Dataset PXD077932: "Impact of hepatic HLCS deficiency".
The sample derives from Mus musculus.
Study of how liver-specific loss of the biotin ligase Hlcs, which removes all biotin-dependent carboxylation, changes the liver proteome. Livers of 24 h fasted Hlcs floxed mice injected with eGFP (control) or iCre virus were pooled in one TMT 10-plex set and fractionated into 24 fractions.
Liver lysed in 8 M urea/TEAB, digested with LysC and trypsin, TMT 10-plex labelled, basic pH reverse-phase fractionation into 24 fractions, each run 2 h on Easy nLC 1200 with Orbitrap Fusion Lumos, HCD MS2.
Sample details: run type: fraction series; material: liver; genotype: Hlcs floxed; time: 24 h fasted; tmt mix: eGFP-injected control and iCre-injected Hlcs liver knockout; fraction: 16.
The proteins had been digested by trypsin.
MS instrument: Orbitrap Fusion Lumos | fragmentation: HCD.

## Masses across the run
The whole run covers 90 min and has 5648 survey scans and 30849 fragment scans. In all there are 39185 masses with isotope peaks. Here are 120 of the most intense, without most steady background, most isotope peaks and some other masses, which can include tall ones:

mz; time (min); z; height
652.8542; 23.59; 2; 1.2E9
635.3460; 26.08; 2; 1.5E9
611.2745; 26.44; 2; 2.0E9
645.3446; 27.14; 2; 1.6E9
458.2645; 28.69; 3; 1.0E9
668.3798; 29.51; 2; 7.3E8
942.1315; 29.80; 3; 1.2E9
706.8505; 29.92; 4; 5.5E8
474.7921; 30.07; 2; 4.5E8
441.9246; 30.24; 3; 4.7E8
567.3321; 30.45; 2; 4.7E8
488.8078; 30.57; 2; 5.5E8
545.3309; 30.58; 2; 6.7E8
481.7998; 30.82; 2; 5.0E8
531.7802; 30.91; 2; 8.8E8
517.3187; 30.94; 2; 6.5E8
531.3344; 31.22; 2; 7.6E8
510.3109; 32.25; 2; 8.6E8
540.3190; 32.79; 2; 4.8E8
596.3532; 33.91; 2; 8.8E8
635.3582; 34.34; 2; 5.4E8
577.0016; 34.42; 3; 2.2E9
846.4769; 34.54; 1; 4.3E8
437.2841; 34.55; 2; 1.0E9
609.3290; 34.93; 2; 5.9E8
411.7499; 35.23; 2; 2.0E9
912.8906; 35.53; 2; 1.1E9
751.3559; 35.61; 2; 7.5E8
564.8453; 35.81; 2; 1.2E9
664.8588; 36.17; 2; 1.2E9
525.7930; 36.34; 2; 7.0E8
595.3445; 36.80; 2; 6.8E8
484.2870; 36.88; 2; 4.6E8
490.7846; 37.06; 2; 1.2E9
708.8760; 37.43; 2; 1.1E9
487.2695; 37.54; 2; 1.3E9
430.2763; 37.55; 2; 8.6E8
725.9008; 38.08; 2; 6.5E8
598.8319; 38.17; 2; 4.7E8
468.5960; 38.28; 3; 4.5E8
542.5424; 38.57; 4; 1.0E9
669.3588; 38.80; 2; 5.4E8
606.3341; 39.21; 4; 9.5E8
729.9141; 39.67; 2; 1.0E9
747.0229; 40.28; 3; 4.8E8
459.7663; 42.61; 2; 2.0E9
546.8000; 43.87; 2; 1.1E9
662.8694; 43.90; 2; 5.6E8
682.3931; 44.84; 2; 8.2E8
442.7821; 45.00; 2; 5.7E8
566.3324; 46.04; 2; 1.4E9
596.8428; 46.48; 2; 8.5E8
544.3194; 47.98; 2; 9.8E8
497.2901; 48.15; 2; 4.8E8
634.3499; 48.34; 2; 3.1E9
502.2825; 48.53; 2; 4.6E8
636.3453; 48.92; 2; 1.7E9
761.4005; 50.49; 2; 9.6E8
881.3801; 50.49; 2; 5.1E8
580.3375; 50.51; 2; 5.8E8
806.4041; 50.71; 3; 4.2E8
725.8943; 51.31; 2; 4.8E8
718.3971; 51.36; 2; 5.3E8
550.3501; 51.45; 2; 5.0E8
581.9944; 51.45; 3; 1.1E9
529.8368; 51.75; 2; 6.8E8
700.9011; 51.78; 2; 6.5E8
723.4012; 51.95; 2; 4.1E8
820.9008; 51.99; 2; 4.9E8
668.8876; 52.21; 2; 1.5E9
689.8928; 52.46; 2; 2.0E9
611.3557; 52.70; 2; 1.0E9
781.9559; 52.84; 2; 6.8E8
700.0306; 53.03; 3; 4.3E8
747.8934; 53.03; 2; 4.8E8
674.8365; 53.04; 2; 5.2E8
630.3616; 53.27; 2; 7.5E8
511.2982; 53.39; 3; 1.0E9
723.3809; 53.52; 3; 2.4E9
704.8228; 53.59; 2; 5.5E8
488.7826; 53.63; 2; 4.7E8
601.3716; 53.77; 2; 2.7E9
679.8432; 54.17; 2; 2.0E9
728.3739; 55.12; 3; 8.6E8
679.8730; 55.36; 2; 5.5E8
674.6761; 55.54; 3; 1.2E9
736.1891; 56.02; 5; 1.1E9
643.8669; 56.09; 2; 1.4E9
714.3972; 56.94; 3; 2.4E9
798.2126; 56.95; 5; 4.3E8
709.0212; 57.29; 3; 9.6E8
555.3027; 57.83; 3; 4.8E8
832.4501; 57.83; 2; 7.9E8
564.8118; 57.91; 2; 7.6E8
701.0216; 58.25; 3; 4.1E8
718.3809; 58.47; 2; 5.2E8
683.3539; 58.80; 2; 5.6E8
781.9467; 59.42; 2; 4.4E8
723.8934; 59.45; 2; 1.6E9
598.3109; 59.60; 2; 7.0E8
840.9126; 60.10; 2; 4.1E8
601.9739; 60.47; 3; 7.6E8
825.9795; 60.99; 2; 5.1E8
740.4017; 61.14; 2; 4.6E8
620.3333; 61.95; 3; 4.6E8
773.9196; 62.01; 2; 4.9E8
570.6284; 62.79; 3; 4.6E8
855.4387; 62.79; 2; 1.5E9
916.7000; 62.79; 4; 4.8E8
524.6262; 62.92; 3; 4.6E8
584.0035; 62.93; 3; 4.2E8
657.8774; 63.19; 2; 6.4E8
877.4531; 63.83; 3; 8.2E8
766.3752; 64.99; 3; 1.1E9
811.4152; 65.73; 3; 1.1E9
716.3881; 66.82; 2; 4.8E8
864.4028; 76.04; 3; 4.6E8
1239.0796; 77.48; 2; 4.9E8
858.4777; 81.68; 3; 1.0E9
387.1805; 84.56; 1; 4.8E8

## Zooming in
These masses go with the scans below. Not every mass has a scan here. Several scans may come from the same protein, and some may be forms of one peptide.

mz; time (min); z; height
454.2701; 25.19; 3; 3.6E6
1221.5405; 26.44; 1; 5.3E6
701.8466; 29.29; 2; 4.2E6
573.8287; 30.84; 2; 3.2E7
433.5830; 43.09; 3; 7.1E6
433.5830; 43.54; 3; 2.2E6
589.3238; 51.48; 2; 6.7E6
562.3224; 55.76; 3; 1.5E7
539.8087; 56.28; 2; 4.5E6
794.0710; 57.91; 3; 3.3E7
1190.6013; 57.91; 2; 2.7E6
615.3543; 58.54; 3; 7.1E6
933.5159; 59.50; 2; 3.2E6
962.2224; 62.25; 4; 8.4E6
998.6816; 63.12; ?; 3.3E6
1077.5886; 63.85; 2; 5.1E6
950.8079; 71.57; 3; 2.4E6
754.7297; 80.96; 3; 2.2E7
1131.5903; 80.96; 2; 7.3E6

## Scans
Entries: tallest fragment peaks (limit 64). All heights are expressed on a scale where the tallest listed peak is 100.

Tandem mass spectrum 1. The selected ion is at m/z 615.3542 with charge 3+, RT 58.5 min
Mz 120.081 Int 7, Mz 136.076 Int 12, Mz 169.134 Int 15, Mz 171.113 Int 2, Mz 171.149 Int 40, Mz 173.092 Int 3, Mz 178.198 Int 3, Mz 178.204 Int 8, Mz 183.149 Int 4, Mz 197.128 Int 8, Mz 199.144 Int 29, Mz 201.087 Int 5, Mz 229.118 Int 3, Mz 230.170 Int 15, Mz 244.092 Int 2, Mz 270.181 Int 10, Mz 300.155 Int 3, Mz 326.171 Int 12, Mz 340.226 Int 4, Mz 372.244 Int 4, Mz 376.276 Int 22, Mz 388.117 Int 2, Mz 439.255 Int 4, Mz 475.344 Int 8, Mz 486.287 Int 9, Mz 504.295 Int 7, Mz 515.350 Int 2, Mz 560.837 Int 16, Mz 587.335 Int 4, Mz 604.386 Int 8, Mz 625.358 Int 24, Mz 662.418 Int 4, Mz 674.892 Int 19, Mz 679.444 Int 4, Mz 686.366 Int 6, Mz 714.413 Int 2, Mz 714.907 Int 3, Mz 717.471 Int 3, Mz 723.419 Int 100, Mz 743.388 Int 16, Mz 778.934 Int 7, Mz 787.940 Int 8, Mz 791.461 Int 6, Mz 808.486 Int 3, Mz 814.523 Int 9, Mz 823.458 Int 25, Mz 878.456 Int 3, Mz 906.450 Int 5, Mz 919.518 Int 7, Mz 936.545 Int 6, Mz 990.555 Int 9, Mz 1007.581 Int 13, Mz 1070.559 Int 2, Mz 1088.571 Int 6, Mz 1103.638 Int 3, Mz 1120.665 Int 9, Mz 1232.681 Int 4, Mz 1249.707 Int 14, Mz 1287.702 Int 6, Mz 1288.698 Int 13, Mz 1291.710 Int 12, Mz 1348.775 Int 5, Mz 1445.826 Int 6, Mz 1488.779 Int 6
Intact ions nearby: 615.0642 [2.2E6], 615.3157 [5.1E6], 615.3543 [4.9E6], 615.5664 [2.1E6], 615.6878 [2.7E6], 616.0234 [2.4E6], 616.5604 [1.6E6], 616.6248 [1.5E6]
Possible identities:
  VVAEPVELAQEFRK[+229.1629] - 99%
Ions assigned:
  120.08 imm F
  169.13 int(PV-CO)
  171.11 int(VA)
  171.15 a2
  173.09 int(AE-CO)
  197.13 int(PV)
  199.14 b2
  201.09 int(AE)
  229.12 int(VE)
  230.17 whole tag
  270.18 b3
  300.16 int(VAE)
  326.17 int(EPV)
  340.23 y3^2
  376.28 y1
  439.26 int(PVEL)
  504.30 y6^2
  515.35 y2-NH3
  560.84 y7^2
  625.36 y8^2
  662.42 y3-NH3
  674.89 y9^2
  679.44 y3
  714.41 y10-H2O^2
  714.91 y10-NH3^2
  723.42 y10^2
  778.93 y11-H2O^2
  787.94 y11^2
  791.46 y4-NH3
  808.49 y4
  823.46 y12^2
  919.52 y5-NH3
  936.55 y5
  990.56 y6-NH3
  1007.58 y6
  1103.64 y7-NH3
  1120.67 y7
  1232.68 y8-NH3
  1249.71 y8
  1348.78 y9
  1445.83 y10

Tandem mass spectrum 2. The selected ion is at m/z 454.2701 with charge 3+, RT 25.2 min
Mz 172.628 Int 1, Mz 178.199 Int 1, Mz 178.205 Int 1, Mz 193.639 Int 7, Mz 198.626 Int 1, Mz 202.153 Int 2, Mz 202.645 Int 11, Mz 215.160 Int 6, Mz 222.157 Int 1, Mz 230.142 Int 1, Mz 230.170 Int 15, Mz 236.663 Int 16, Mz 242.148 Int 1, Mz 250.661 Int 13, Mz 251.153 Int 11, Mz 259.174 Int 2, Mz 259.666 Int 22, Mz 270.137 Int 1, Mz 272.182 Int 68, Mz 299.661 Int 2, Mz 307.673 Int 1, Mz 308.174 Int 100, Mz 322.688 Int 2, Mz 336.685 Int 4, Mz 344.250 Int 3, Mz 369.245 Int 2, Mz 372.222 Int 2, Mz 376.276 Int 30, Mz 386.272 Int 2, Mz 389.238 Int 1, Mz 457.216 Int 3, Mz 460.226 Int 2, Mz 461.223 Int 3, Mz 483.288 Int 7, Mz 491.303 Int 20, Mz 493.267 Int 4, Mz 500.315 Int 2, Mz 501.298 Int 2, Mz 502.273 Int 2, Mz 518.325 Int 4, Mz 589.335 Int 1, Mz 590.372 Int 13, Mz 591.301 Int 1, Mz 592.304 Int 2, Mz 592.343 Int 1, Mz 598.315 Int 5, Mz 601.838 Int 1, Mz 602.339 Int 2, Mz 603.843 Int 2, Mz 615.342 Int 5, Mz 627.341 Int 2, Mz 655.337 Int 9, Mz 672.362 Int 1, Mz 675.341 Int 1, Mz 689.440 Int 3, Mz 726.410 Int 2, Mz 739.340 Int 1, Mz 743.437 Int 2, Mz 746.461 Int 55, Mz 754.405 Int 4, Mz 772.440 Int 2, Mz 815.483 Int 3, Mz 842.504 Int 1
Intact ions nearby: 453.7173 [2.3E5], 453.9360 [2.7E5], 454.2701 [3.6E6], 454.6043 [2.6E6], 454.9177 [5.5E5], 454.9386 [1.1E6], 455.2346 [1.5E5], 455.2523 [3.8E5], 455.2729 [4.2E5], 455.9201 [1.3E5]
Possible identities:
  [+229.1629]-RNN[+0.9840]GVVDK[+229.1629] - 98%
Ions assigned:
  193.64 b1^2
  230.17 whole tag
  242.15 b2-NH3^2
  250.66 b2^2
  299.66 b3-NH3^2
  308.17 b3^2
  336.69 b4^2
  376.28 y1
  386.27 b1
  483.29 b2-NH3
  491.30 y2
  493.27 b7^2
  500.32 b2
  590.37 y3
  598.32 b3-NH3
  615.34 b3
  655.34 b4-NH3
  672.36 b4
  689.44 y4
  746.46 y5
  754.41 b5-NH3

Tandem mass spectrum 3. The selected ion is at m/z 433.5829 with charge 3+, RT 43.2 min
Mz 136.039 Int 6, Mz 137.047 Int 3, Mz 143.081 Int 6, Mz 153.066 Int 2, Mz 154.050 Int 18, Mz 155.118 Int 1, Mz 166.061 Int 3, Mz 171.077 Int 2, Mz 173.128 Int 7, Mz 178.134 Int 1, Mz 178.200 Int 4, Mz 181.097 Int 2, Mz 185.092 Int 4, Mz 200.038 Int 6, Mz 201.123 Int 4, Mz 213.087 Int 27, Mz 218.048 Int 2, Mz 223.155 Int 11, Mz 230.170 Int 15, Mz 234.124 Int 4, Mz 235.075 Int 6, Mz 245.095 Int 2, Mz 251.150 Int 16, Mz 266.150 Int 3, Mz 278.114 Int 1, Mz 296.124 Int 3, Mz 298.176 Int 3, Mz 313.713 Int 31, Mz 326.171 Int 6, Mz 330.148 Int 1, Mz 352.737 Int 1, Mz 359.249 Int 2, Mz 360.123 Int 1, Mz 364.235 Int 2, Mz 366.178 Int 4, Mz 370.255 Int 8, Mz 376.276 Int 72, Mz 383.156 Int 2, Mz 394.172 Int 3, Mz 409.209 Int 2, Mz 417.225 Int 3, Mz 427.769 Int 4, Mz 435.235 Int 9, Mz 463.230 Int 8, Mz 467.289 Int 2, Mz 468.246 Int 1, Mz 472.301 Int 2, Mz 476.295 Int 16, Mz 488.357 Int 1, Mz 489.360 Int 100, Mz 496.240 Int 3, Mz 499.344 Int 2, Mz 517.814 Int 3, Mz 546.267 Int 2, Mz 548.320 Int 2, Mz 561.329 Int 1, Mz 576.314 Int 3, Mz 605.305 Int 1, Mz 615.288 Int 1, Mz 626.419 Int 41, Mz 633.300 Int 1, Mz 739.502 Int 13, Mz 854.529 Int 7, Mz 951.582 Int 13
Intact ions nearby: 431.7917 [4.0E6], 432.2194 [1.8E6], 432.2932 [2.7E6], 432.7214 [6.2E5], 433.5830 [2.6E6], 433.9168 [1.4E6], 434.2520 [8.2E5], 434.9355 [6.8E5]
Possible identities:
  ISM[+15.9949]PDLHLK[+229.1629] - 99%
Ions assigned:
  173.13 a2
  185.09 int(PD-CO)
  201.12 b2
  213.09 int(PD)
  223.16 int(LH-CO)
  230.17 whole tag
  235.08 int(SM[+15.9949])
  245.10 int(M[+15.9949]P)
  251.15 int(LH)
  313.71 y3^2
  326.17 int(PDL)
  330.15 b3-H2O
  359.25 y1-NH3
  360.12 int(M[+15.9949]PD)
  364.24 int(LHL)
  366.18 int(DLH)
  370.26 y4^2
  376.28 y1
  427.77 y5^2
  463.23 int(PDLH)
  467.29 y6-H2O^2
  476.30 y6^2
  489.36 y2
  496.24 b5-CH4SO
  576.31 int(PDLHL)
  626.42 y3
  739.50 y4
  854.53 y5
  951.58 y6

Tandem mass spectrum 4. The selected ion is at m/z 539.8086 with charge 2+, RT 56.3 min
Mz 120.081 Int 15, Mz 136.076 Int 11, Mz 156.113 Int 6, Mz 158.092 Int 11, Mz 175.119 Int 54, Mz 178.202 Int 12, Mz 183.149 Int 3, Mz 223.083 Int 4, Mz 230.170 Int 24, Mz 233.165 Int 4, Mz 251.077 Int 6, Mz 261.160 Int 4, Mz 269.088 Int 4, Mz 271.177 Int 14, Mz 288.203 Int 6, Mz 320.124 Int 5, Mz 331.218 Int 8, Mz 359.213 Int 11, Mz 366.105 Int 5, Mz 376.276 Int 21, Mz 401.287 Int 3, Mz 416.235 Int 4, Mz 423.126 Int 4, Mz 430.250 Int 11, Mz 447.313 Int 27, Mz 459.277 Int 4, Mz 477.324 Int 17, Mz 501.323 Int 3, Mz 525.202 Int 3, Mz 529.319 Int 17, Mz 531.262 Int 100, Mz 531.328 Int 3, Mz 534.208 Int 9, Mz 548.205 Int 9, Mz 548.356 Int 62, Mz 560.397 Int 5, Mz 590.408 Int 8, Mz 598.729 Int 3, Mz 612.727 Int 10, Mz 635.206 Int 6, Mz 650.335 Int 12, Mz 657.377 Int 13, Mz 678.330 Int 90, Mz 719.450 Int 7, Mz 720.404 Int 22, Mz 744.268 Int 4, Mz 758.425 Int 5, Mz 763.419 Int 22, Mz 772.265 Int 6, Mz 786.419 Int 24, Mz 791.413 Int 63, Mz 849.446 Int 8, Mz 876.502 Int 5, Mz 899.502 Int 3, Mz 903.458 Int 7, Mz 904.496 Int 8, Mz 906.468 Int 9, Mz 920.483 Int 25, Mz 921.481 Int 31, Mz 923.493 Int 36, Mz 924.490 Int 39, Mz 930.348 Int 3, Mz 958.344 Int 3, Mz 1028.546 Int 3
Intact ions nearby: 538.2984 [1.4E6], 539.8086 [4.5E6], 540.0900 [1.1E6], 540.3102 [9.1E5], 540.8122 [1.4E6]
Possible identities:
  [+229.1629]-EGDFLLR - 50%
  [+229.1629]-EGDFLIR - 50%
Mass alone cannot separate the I and L versions.
Ions assigned for the leading candidate:
  120.08 imm F
  158.09 y1-NH3
  175.12 y1
  230.17 whole tag
  233.17 int(FL-CO)
  261.16 int(FL)
  271.18 y2-NH3
  288.20 y2
  320.12 int(GDF)
  331.22 a1
  359.21 b1
  401.29 y3
  416.24 b2
  531.26 b3
  531.33 y4-NH3
  548.36 y4
  650.34 a4
  678.33 b4
  720.40 y6
  763.42 a5
  791.41 b5
  876.50 a6
  904.50 b6

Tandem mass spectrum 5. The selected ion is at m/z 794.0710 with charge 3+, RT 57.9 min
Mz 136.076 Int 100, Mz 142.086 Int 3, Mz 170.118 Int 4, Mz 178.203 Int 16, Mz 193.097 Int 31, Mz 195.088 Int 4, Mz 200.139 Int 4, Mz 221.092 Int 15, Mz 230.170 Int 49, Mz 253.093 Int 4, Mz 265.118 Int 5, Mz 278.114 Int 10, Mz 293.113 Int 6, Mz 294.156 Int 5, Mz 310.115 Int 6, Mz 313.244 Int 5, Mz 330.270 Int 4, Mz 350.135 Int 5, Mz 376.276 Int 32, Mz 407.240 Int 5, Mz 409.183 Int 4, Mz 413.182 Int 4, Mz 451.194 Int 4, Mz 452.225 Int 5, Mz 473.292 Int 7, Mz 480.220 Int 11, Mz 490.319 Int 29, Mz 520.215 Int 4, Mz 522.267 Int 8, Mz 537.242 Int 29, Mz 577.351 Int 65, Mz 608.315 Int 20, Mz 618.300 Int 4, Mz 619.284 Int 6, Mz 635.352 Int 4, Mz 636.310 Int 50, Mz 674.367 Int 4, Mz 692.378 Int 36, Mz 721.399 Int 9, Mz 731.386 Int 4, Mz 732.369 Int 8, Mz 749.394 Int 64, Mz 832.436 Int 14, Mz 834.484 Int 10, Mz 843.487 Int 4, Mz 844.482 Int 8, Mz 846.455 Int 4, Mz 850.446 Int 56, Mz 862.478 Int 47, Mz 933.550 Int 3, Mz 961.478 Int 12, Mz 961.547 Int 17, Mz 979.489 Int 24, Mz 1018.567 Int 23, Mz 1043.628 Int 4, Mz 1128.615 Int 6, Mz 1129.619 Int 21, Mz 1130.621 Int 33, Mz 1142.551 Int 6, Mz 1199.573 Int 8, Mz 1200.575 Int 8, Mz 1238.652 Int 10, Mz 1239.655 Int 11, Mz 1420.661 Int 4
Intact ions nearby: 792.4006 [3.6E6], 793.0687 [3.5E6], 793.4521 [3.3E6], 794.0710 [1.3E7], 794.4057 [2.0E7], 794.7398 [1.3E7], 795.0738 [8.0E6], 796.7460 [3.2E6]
Possible identities:
  NLDHGVLLVGYGYEGTDSNK[+229.1629] - 99%
Ions assigned:
  136.08 imm Y
  193.10 int(GY-CO)
  195.09 int(HG)
  200.14 a2
  221.09 int(GY)
  230.17 whole tag
  253.09 int(DH)
  265.12 int(YE-CO)
  278.11 int(GYG)
  293.11 int(YE)
  294.16 int(HGV)
  310.12 int(DHG)
  350.14 int(GYE)
  376.28 y1
  407.24 int(HGVL)
  409.18 int(DHGV)
  452.23 a4
  473.29 y2-NH3
  480.22 b4
  490.32 y2
  520.22 b5-NH3
  537.24 b5
  577.35 y3
  608.32 a6
  618.30 b6-H2O
  619.28 b6-NH3
  636.31 b6
  674.37 y4-H2O
  692.38 y4
  721.40 a7
  731.39 b7-H2O
  732.37 b7-NH3
  749.39 b7
  832.44 y6-H2O
  834.48 a8
  850.45 y6
  862.48 b8
  933.55 a9
  961.48 y7-H2O
  961.55 b9
  979.49 y7
  1018.57 b10
  1142.55 y8
  1199.57 y9
  1200.58 y9+i
  1238.65 b12
  1239.66 b12+i

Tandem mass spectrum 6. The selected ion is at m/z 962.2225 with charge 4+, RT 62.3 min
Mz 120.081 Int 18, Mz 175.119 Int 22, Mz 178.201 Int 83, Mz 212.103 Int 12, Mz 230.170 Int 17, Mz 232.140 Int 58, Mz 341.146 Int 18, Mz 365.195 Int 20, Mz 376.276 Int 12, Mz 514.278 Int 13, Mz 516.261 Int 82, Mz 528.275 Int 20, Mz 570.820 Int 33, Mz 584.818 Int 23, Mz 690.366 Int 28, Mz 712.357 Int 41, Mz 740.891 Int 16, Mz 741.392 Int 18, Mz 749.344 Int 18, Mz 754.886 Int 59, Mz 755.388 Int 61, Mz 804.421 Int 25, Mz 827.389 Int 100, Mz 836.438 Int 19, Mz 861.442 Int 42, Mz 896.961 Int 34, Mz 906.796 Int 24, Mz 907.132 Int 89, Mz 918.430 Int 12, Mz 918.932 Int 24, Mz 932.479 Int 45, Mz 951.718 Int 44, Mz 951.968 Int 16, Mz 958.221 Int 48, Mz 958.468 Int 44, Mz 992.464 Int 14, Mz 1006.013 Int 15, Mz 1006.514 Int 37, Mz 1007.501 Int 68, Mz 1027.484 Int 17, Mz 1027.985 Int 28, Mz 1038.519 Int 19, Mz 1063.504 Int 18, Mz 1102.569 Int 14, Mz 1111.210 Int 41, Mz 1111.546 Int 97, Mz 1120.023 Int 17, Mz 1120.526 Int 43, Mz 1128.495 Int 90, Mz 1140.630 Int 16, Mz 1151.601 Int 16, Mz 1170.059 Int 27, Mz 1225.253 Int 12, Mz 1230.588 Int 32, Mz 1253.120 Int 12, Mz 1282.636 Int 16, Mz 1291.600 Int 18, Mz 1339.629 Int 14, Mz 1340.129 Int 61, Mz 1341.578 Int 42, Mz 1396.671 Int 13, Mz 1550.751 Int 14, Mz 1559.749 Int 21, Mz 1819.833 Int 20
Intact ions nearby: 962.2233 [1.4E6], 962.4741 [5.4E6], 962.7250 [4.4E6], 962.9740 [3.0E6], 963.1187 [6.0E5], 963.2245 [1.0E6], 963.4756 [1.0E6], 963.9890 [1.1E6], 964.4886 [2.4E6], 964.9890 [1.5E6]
Possible identities:
  [+229.1629]-GNDGRPTQLPNEVNAAFPLERPDWDYTTTEGR - 99%
Ions assigned:
  120.08 imm F
  175.12 y1
  212.10 int(PN)
  230.17 whole tag
  232.14 y2
  341.15 int(PNE)
  365.20 b5^2
  516.26 b3
  528.28 b8^2
  584.82 b9^2
  690.37 b11^2
  712.36 b5-NH3
  754.89 b12^2
  755.39 b12^2+i
  804.42 b13^2
  827.39 y7
  861.44 b14^2
  896.96 b15^2
  906.80 b23^3
  918.43 y15^2
  918.93 y15^2+i
  932.48 b16^2
  1006.01 b17^2
  1027.48 y17^2
  1027.99 y17^2+i
  1038.52 b8-NH3
  1102.57 b19-NH3^2
  1120.02 y19^2
  1120.53 y19^2+i
  1128.50 y9
  1151.60 b9-NH3
  1339.63 y23^2

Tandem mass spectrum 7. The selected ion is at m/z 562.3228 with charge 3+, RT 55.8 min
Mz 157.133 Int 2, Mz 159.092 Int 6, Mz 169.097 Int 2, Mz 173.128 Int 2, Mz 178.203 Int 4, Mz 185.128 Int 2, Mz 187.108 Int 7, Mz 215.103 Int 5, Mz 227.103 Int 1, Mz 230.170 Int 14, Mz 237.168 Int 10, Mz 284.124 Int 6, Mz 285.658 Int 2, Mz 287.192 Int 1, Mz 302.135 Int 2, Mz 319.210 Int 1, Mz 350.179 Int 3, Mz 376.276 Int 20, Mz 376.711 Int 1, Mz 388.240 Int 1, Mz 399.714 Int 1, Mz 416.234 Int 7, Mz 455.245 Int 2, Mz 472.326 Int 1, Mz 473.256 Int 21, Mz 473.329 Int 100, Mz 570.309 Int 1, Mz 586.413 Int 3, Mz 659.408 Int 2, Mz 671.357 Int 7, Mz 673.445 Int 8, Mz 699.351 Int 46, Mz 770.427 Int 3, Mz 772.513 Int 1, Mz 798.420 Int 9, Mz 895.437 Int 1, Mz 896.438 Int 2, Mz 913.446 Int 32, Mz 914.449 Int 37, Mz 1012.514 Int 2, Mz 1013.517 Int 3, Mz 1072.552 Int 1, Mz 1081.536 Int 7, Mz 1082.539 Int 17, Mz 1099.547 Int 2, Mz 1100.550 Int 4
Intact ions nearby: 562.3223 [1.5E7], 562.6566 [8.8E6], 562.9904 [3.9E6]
Possible identities:
  [+229.1629]-GEGPEVDVSLPK[+229.1629] - 99%
Ions assigned:
  169.10 int(VS-H2O)
  187.11 int(VS)
  215.10 int(VD)
  227.10 int(PE)
  230.17 whole tag
  237.17 y2^2
  284.12 int(EGP)
  287.19 b1
  302.14 int(DVS)
  376.28 y1
  388.24 a2
  416.23 b2
  455.25 b3-H2O
  473.26 b3
  473.33 y2
  570.31 b4
  586.41 y3
  671.36 a5
  673.45 y4
  699.35 b5
  770.43 a6
  772.51 y5
  798.42 b6
  895.44 b7-H2O
  913.45 b7
  1012.51 b8
  1081.54 b9-H2O
  1099.55 b9

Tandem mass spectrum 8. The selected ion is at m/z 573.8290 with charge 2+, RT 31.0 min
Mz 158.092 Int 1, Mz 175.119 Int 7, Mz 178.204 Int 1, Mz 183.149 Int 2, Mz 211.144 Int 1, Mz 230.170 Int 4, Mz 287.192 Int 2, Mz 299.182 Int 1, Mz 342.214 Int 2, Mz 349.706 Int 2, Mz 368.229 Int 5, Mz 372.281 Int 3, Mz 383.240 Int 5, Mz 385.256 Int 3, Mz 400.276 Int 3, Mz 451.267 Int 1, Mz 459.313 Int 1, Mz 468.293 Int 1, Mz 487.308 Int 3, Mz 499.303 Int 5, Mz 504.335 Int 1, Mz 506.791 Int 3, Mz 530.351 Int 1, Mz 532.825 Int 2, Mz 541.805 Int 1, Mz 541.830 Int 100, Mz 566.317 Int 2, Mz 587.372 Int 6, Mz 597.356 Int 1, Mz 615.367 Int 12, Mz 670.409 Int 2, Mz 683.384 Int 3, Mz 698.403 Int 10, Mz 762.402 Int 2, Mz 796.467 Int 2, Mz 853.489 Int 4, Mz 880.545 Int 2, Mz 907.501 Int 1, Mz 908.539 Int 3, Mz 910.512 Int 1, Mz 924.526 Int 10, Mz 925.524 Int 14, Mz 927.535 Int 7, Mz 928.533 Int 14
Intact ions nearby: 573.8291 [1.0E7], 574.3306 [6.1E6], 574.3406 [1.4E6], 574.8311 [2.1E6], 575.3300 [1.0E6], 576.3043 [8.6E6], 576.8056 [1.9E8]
Possible identities:
  [+229.1629]-GISQM[+15.9949]PLR - 99%
Ions assigned:
  158.09 y1-NH3
  175.12 y1
  230.17 whole tag
  287.19 b1
  368.23 y3-NH3
  372.28 a2
  385.26 y3
  400.28 b2
  459.31 a3
  468.29 y4-CH4SO
  487.31 b3
  541.83 p-CH4SO^2
  587.37 a4
  597.36 b4-H2O
  615.37 b4
  683.38 y6-CH4SO
  698.40 b5-CH4SO
  762.40 b5
  796.47 y7-CH4SO
  908.54 b7-CH4SO

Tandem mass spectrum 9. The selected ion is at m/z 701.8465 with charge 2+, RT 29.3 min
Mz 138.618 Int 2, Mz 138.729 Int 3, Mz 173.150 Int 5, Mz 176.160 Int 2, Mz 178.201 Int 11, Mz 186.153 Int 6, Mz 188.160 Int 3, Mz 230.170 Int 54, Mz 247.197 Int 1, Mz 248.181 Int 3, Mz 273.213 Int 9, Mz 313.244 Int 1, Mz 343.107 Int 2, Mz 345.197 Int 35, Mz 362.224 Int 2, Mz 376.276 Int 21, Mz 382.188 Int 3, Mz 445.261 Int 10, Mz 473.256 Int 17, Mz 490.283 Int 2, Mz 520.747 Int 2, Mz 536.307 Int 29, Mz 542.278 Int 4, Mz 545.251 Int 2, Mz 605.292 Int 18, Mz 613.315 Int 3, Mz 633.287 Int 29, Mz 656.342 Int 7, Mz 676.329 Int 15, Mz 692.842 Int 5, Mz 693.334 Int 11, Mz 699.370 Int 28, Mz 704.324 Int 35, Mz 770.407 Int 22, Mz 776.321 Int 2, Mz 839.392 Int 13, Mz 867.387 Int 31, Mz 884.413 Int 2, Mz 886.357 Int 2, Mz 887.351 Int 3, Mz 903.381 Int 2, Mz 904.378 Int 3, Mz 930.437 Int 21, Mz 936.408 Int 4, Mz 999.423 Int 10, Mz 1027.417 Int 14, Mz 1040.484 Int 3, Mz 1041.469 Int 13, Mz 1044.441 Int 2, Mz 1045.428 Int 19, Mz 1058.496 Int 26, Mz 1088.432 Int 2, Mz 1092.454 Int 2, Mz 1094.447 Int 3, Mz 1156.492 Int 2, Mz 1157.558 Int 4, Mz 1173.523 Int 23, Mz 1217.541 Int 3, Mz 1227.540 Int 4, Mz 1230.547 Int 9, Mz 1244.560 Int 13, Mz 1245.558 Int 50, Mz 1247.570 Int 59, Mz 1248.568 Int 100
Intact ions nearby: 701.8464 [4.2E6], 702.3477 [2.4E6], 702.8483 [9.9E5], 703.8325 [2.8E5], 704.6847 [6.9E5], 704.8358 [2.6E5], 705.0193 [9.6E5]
Possible identities:
  [+229.1629]-DQC[+57.0215]AYC[+57.0215]K[+229.1629] - 99%
Ions assigned:
  230.17 whole tag
  345.20 b1
  376.28 y1
  445.26 a2
  473.26 b2
  536.31 y2
  605.29 a3
  633.29 b3
  676.33 a4
  692.84 p-H2O^2
  693.33 p-NH3^2
  699.37 y3
  704.32 b4
  770.41 y4
  839.39 a5
  867.39 b5
  930.44 y5
  999.42 a6
  1027.42 b6
  1041.47 y6-NH3
  1058.50 y6

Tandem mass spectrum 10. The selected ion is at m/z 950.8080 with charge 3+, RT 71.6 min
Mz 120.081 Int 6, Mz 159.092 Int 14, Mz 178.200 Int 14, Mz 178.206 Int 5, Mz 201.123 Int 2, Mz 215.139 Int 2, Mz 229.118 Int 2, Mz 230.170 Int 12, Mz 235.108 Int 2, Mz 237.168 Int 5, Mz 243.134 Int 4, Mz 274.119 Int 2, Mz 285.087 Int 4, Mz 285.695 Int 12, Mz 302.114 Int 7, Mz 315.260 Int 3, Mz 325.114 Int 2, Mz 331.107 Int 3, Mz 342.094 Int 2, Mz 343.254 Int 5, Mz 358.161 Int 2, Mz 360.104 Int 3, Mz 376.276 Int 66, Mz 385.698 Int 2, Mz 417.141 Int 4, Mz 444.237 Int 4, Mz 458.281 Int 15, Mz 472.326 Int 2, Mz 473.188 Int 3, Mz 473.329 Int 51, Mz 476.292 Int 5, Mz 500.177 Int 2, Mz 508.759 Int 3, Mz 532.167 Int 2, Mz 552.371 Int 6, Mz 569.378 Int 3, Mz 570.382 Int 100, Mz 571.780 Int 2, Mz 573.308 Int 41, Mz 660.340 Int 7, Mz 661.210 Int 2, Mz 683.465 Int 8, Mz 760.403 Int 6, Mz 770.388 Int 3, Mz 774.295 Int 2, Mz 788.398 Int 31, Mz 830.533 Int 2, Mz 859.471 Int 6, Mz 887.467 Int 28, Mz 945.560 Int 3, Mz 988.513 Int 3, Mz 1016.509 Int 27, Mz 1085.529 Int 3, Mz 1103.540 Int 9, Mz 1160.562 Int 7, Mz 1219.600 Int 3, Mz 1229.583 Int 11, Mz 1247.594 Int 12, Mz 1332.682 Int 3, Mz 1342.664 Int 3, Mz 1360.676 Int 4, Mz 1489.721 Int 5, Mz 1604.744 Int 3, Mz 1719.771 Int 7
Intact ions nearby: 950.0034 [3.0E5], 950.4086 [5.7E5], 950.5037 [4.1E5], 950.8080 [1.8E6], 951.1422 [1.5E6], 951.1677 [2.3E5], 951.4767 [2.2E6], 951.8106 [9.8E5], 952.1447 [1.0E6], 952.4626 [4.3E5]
Possible identities: unknown

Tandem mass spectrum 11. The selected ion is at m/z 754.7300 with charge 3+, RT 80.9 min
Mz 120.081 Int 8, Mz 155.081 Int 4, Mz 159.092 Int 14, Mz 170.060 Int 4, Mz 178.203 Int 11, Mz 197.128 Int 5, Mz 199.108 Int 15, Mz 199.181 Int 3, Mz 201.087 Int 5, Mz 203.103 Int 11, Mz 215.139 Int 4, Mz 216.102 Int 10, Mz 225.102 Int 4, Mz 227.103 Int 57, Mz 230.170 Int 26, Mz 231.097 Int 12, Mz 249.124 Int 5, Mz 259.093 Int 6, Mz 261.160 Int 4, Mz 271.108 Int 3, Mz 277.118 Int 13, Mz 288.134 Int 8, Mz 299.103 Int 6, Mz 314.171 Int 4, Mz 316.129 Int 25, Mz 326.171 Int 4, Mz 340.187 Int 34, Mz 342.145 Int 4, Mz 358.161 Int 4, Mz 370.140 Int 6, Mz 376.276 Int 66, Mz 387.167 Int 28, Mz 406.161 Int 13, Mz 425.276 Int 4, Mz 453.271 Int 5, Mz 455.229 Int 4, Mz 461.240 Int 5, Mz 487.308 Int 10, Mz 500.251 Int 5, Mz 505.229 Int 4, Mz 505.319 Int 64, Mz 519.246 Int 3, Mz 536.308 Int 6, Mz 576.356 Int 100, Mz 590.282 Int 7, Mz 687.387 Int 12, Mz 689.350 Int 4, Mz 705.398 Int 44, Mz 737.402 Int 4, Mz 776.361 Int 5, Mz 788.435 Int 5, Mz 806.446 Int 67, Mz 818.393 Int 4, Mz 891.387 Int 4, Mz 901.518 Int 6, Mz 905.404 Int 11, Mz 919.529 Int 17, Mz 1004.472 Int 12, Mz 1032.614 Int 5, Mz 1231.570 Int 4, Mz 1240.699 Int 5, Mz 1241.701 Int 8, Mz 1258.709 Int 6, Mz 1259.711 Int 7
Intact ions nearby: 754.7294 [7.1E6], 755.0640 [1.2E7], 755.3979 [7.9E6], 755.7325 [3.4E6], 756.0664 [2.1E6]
Possible identities:
  WEALFEEVPELLTEAEK[+229.1629] - 99%
Ions assigned:
  120.08 imm F
  159.09 imm W
  197.13 int(VP)
  199.11 int(PE-CO)
  201.09 int(EA)
  203.10 int(TE-CO)
  215.14 int(LT)
  227.10 int(PE)
  230.17 whole tag
  231.10 int(TE)
  249.12 int(FE-CO)
  259.09 int(EE)
  261.16 int(LF)
  277.12 int(FE)
  288.13 a2
  314.17 int(EAL)
  316.13 b2
  326.17 int(EVP)
  340.19 int(PEL)
  358.16 int(EEV)
  376.28 y1
  387.17 b3
  406.16 int(FEE)
  453.27 int(PELL)
  461.24 int(EALF)
  487.31 y2-H2O
  500.25 b4
  505.23 int(FEEV)
  505.32 y2
  519.25 int(LFEE)
  576.36 y3
  687.39 y4-H2O
  705.40 y4
  776.36 b6
  788.44 y5-H2O
  806.45 y5
  901.52 y6-H2O
  905.40 b7
  919.53 y6
  1004.47 b8
  1032.61 y7
  1240.70 y9-H2O
  1241.70 y9-H2O+i
  1258.71 y9
  1259.71 y9+i

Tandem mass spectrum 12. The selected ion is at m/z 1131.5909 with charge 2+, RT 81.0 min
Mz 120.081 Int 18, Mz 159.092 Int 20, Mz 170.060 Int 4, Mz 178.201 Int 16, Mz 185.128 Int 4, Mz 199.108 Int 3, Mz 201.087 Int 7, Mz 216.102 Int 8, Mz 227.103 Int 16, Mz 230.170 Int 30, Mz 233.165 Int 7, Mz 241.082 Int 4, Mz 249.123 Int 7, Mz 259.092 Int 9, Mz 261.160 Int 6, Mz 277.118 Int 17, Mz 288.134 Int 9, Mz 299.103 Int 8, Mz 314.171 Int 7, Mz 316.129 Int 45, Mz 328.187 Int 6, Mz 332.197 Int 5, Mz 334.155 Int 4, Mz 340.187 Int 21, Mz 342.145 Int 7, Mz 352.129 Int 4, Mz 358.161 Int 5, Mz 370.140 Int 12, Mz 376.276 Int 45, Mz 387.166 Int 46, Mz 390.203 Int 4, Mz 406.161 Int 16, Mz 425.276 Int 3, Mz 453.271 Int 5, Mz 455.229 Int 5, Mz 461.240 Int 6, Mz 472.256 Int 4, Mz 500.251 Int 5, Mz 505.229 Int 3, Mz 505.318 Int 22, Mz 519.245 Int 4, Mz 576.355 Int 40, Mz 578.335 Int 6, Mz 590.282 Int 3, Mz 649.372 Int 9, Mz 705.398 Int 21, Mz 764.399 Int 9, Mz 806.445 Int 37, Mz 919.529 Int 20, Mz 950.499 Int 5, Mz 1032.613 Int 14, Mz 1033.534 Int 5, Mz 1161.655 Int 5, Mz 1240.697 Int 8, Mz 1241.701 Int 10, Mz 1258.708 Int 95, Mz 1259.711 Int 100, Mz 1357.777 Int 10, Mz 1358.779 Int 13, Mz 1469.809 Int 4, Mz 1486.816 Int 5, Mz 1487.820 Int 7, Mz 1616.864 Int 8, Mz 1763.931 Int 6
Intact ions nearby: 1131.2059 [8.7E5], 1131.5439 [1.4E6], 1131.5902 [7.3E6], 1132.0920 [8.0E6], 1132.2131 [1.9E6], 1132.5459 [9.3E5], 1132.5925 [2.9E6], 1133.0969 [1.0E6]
The same neutral mass as scan 11, in a different charge state and at about the same time. Shared peaks include that scan's y1, y2, y3, y4, y5, y6, y7 and y9.
Possible identities:
  WEALFEEVPELLTEAEK[+229.1629] - 99%
Ions assigned:
  120.08 imm F
  159.09 imm W
  185.13 int(AL)
  199.11 int(PE-CO)
  201.09 int(EA)
  227.10 int(PE)
  230.17 whole tag
  233.17 int(LF-CO)
  241.08 int(EE-H2O)
  249.12 int(FE-CO)
  259.09 int(EE)
  261.16 int(LF)
  277.12 int(FE)
  288.13 a2
  314.17 int(EAL)
  316.13 b2
  332.20 int(ALF)
  340.19 int(PEL)
  358.16 int(EEV)
  376.28 y1
  387.17 b3
  390.20 int(LFE)
  406.16 int(FEE)
  453.27 int(PELL)
  461.24 int(EALF)
  472.26 a4
  500.25 b4
  505.23 int(FEEV)
  505.32 y2
  519.25 int(LFEE)
  576.36 y3
  705.40 y4
  806.45 y5
  919.53 y6
  1032.61 y7
  1161.66 y8
  1240.70 y9-H2O
  1241.70 y9-H2O+i
  1258.71 y9
  1259.71 y9+i
  1357.78 y10
  1358.78 y10+i
  1486.82 y11
  1487.82 y11+i

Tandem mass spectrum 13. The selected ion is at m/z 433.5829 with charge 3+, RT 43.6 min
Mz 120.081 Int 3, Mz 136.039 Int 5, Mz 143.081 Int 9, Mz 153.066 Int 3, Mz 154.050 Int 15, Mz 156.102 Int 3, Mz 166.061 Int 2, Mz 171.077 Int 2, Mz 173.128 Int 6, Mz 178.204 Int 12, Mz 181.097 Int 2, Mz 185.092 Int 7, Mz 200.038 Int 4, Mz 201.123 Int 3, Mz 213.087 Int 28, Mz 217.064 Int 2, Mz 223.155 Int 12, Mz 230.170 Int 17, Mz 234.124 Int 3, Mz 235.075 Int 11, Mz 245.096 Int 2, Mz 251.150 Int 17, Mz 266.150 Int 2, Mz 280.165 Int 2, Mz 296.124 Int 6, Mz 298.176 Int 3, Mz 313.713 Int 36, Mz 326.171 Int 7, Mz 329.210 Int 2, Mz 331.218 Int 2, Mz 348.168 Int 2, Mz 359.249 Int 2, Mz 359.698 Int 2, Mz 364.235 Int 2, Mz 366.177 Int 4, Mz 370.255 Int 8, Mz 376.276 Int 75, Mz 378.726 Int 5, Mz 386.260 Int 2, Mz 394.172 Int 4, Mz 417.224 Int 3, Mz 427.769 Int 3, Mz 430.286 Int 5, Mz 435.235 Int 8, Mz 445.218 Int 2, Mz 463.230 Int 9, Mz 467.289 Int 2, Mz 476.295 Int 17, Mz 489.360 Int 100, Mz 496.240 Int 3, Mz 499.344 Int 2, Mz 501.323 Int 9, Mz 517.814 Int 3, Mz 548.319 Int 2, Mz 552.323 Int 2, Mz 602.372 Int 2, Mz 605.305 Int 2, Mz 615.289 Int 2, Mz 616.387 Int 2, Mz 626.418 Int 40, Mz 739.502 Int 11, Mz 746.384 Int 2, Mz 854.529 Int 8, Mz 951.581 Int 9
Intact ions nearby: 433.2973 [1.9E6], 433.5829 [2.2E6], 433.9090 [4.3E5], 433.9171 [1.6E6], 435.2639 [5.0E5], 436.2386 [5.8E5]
The same precursor as scan 3 and at about the same time. The peaks in common include that scan's y3, y3^2, y4, y4^2, y5, y5^2, y6 and y6^2.
Possible identities:
  ISM[+15.9949]PDLHLK[+229.1629] - 99%
Ions assigned:
  173.13 a2
  185.09 int(PD-CO)
  201.12 b2
  213.09 int(PD)
  217.06 int(SM[+15.9949]-H2O)
  223.16 int(LH-CO)
  230.17 whole tag
  235.08 int(SM[+15.9949])
  245.10 int(M[+15.9949]P)
  251.15 int(LH)
  313.71 y3^2
  326.17 int(PDL)
  359.25 y1-NH3
  364.24 int(LHL)
  366.18 int(DLH)
  370.26 y4^2
  376.28 y1
  427.77 y5^2
  463.23 int(PDLH)
  467.29 y6-H2O^2
  476.30 y6^2
  489.36 y2
  496.24 b5-CH4SO
  626.42 y3
  739.50 y4
  746.38 b7-CH4SO
  854.53 y5
  951.58 y6

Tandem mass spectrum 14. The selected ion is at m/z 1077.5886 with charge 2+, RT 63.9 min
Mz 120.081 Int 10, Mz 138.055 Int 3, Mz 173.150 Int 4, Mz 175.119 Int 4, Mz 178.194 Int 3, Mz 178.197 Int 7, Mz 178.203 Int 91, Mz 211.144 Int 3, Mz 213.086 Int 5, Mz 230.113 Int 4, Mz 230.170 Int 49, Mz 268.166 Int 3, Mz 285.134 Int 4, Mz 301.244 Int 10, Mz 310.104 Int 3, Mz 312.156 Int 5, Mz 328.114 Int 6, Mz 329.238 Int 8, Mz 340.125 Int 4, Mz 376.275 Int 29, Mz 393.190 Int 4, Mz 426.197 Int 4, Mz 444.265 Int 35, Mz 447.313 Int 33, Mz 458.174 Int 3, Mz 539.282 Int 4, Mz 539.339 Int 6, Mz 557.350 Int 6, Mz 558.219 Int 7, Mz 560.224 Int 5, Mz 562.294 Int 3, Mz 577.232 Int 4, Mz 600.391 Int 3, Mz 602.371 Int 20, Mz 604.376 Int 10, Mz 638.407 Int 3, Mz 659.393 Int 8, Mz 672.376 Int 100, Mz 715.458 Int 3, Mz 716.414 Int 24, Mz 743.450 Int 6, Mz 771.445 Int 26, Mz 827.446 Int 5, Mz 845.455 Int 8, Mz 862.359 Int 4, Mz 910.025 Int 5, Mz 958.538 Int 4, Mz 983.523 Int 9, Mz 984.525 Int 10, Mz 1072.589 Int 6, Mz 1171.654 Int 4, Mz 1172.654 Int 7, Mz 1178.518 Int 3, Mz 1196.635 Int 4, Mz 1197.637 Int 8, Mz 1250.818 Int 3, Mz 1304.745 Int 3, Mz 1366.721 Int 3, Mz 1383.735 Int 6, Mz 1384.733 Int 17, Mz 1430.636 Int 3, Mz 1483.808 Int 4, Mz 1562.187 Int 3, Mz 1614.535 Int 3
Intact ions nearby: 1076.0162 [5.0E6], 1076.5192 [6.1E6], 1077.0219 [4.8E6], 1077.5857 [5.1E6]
Possible identities:
  [+229.1629]-VDIDVPDVNIEGPDAK[+229.1629] - 98%
Ions assigned:
  213.09 int(PD)
  230.17 whole tag
  301.24 a1
  312.16 int(DVP)
  329.24 b1
  376.28 y1
  426.20 int(PDVN)
  444.27 b2
  447.31 y2
  539.28 int(PDVNI)
  539.34 b3-H2O
  557.35 b3
  659.39 y4
  672.38 b4
  716.41 y5
  743.45 a5
  771.45 b5
  827.45 y6-H2O
  845.46 y6
  958.54 y7
  983.52 b7
  984.53 b7+i
  1072.59 y8
  1171.65 y9
  1196.64 b9
  1383.74 y11

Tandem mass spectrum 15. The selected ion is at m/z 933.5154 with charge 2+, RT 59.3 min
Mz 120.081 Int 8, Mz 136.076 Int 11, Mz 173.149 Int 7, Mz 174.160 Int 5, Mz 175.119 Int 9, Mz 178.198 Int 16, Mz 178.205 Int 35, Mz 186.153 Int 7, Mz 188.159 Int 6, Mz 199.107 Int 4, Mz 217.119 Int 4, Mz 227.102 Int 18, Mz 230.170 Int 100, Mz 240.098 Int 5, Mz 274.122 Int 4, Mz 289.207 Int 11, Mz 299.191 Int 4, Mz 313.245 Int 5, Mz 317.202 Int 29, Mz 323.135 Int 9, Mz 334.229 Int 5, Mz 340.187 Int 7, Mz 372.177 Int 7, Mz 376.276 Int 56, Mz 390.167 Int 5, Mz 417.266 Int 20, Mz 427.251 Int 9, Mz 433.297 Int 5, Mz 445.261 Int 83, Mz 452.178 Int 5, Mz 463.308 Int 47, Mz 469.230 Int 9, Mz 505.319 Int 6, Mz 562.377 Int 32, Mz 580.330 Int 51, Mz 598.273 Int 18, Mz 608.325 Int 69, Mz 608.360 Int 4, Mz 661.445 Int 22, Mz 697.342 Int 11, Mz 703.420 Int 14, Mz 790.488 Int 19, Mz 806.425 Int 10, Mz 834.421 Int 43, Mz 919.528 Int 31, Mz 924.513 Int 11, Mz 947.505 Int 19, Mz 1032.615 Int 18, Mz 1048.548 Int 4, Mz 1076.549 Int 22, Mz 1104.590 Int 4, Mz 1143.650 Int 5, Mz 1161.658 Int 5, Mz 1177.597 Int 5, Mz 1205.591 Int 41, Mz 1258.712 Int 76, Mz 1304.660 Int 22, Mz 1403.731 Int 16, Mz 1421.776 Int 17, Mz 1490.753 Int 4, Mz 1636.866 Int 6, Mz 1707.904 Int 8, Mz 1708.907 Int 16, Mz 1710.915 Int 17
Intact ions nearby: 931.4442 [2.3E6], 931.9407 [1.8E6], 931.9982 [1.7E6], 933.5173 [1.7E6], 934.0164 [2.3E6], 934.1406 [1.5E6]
Possible identities:
  [+229.1629]-SQYPEIEEVVSK[+229.1629] - 99%
Ions assigned:
  136.08 imm Y
  199.11 int(PE-CO)
  227.10 int(PE)
  230.17 whole tag
  289.21 a1
  317.20 b1
  340.19 int(PEI)
  372.18 int(EIE)
  376.28 y1
  390.17 int(YPE)
  417.27 a2
  427.25 b2-H2O
  445.26 b2
  463.31 y2
  469.23 int(PEIE)
  562.38 y3
  580.33 a3
  598.27 int(PEIEE)
  608.33 b3
  661.45 y4
  697.34 int(PEIEEV)
  790.49 y5
  806.43 a5
  834.42 b5
  919.53 y6
  924.51 p-H2O^2
  947.51 b6
  1032.62 y7
  1048.55 a7
  1076.55 b7
  1143.65 y8-H2O
  1161.66 y8
  1177.60 a8
  1205.59 b8
  1258.71 y9
  1304.66 b9
  1403.73 b10
  1421.78 y10
  1490.75 b11

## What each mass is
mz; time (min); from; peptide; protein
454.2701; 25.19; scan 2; [+229.1629]-RNN[+0.9840]GVVDK[+229.1629]; Atic
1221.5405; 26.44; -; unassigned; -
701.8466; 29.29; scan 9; [+229.1629]-DQC[+57.0215]AYC[+57.0215]K[+229.1629]; gag-pro-pol
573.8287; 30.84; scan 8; [+229.1629]-GISQM[+15.9949]PLR; Atic
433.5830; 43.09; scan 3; ISM[+15.9949]PDLHLK[+229.1629]; Ahnak
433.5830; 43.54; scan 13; ISM[+15.9949]PDLHLK[+229.1629]; Ahnak
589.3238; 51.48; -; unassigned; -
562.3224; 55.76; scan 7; [+229.1629]-GEGPEVDVSLPK[+229.1629]; Ahnak
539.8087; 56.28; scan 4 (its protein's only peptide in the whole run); [+229.1629]-EGDFLLR (I or L uncertain); Capn1 (or a close relative) (rests on one peptide)
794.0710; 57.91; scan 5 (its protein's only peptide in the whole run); NLDHGVLLVGYGYEGTDSNK[+229.1629]; Ctsl (rests on one peptide)
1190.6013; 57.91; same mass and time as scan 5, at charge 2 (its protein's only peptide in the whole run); NLDHGVLLVGYGYEGTDSNK[+229.1629]; Ctsl (rests on one peptide)
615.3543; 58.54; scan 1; VVAEPVELAQEFRK[+229.1629]; Ndufs3
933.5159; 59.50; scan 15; [+229.1629]-SQYPEIEEVVSK[+229.1629]; Ndufaf4
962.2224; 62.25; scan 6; [+229.1629]-GNDGRPTQLPNEVNAAFPLERPDWDYTTTEGR; gag-pro-pol
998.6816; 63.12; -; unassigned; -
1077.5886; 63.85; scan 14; [+229.1629]-VDIDVPDVNIEGPDAK[+229.1629]; Ahnak
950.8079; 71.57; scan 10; unassigned; -
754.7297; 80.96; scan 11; WEALFEEVPELLTEAEK[+229.1629]; Atic
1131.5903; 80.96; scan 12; WEALFEEVPELLTEAEK[+229.1629]; Atic

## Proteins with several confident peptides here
- Scans 2, 8, 11 and 12: 3 peptides of Bifunctional purine biosynthesis protein ATIC (Atic, Q9CWJ9). These scans cover residues 200-207, 390-397 and 508-524 of its 592 residues.
- Scans 3, 7, 13 and 14: 3 peptides of AHNAK nucleoprotein (Ahnak, E9Q616). These scans cover residues 1287-1302, 1320-1328 and 3345-3356 of its 5656 residues.
- Scans 6 and 9: 2 peptides of Gag-Pol polyprotein (gag-pro-pol, G4V4Z1). These scans cover residues 294-325 and 500-506 of its 1737 residues.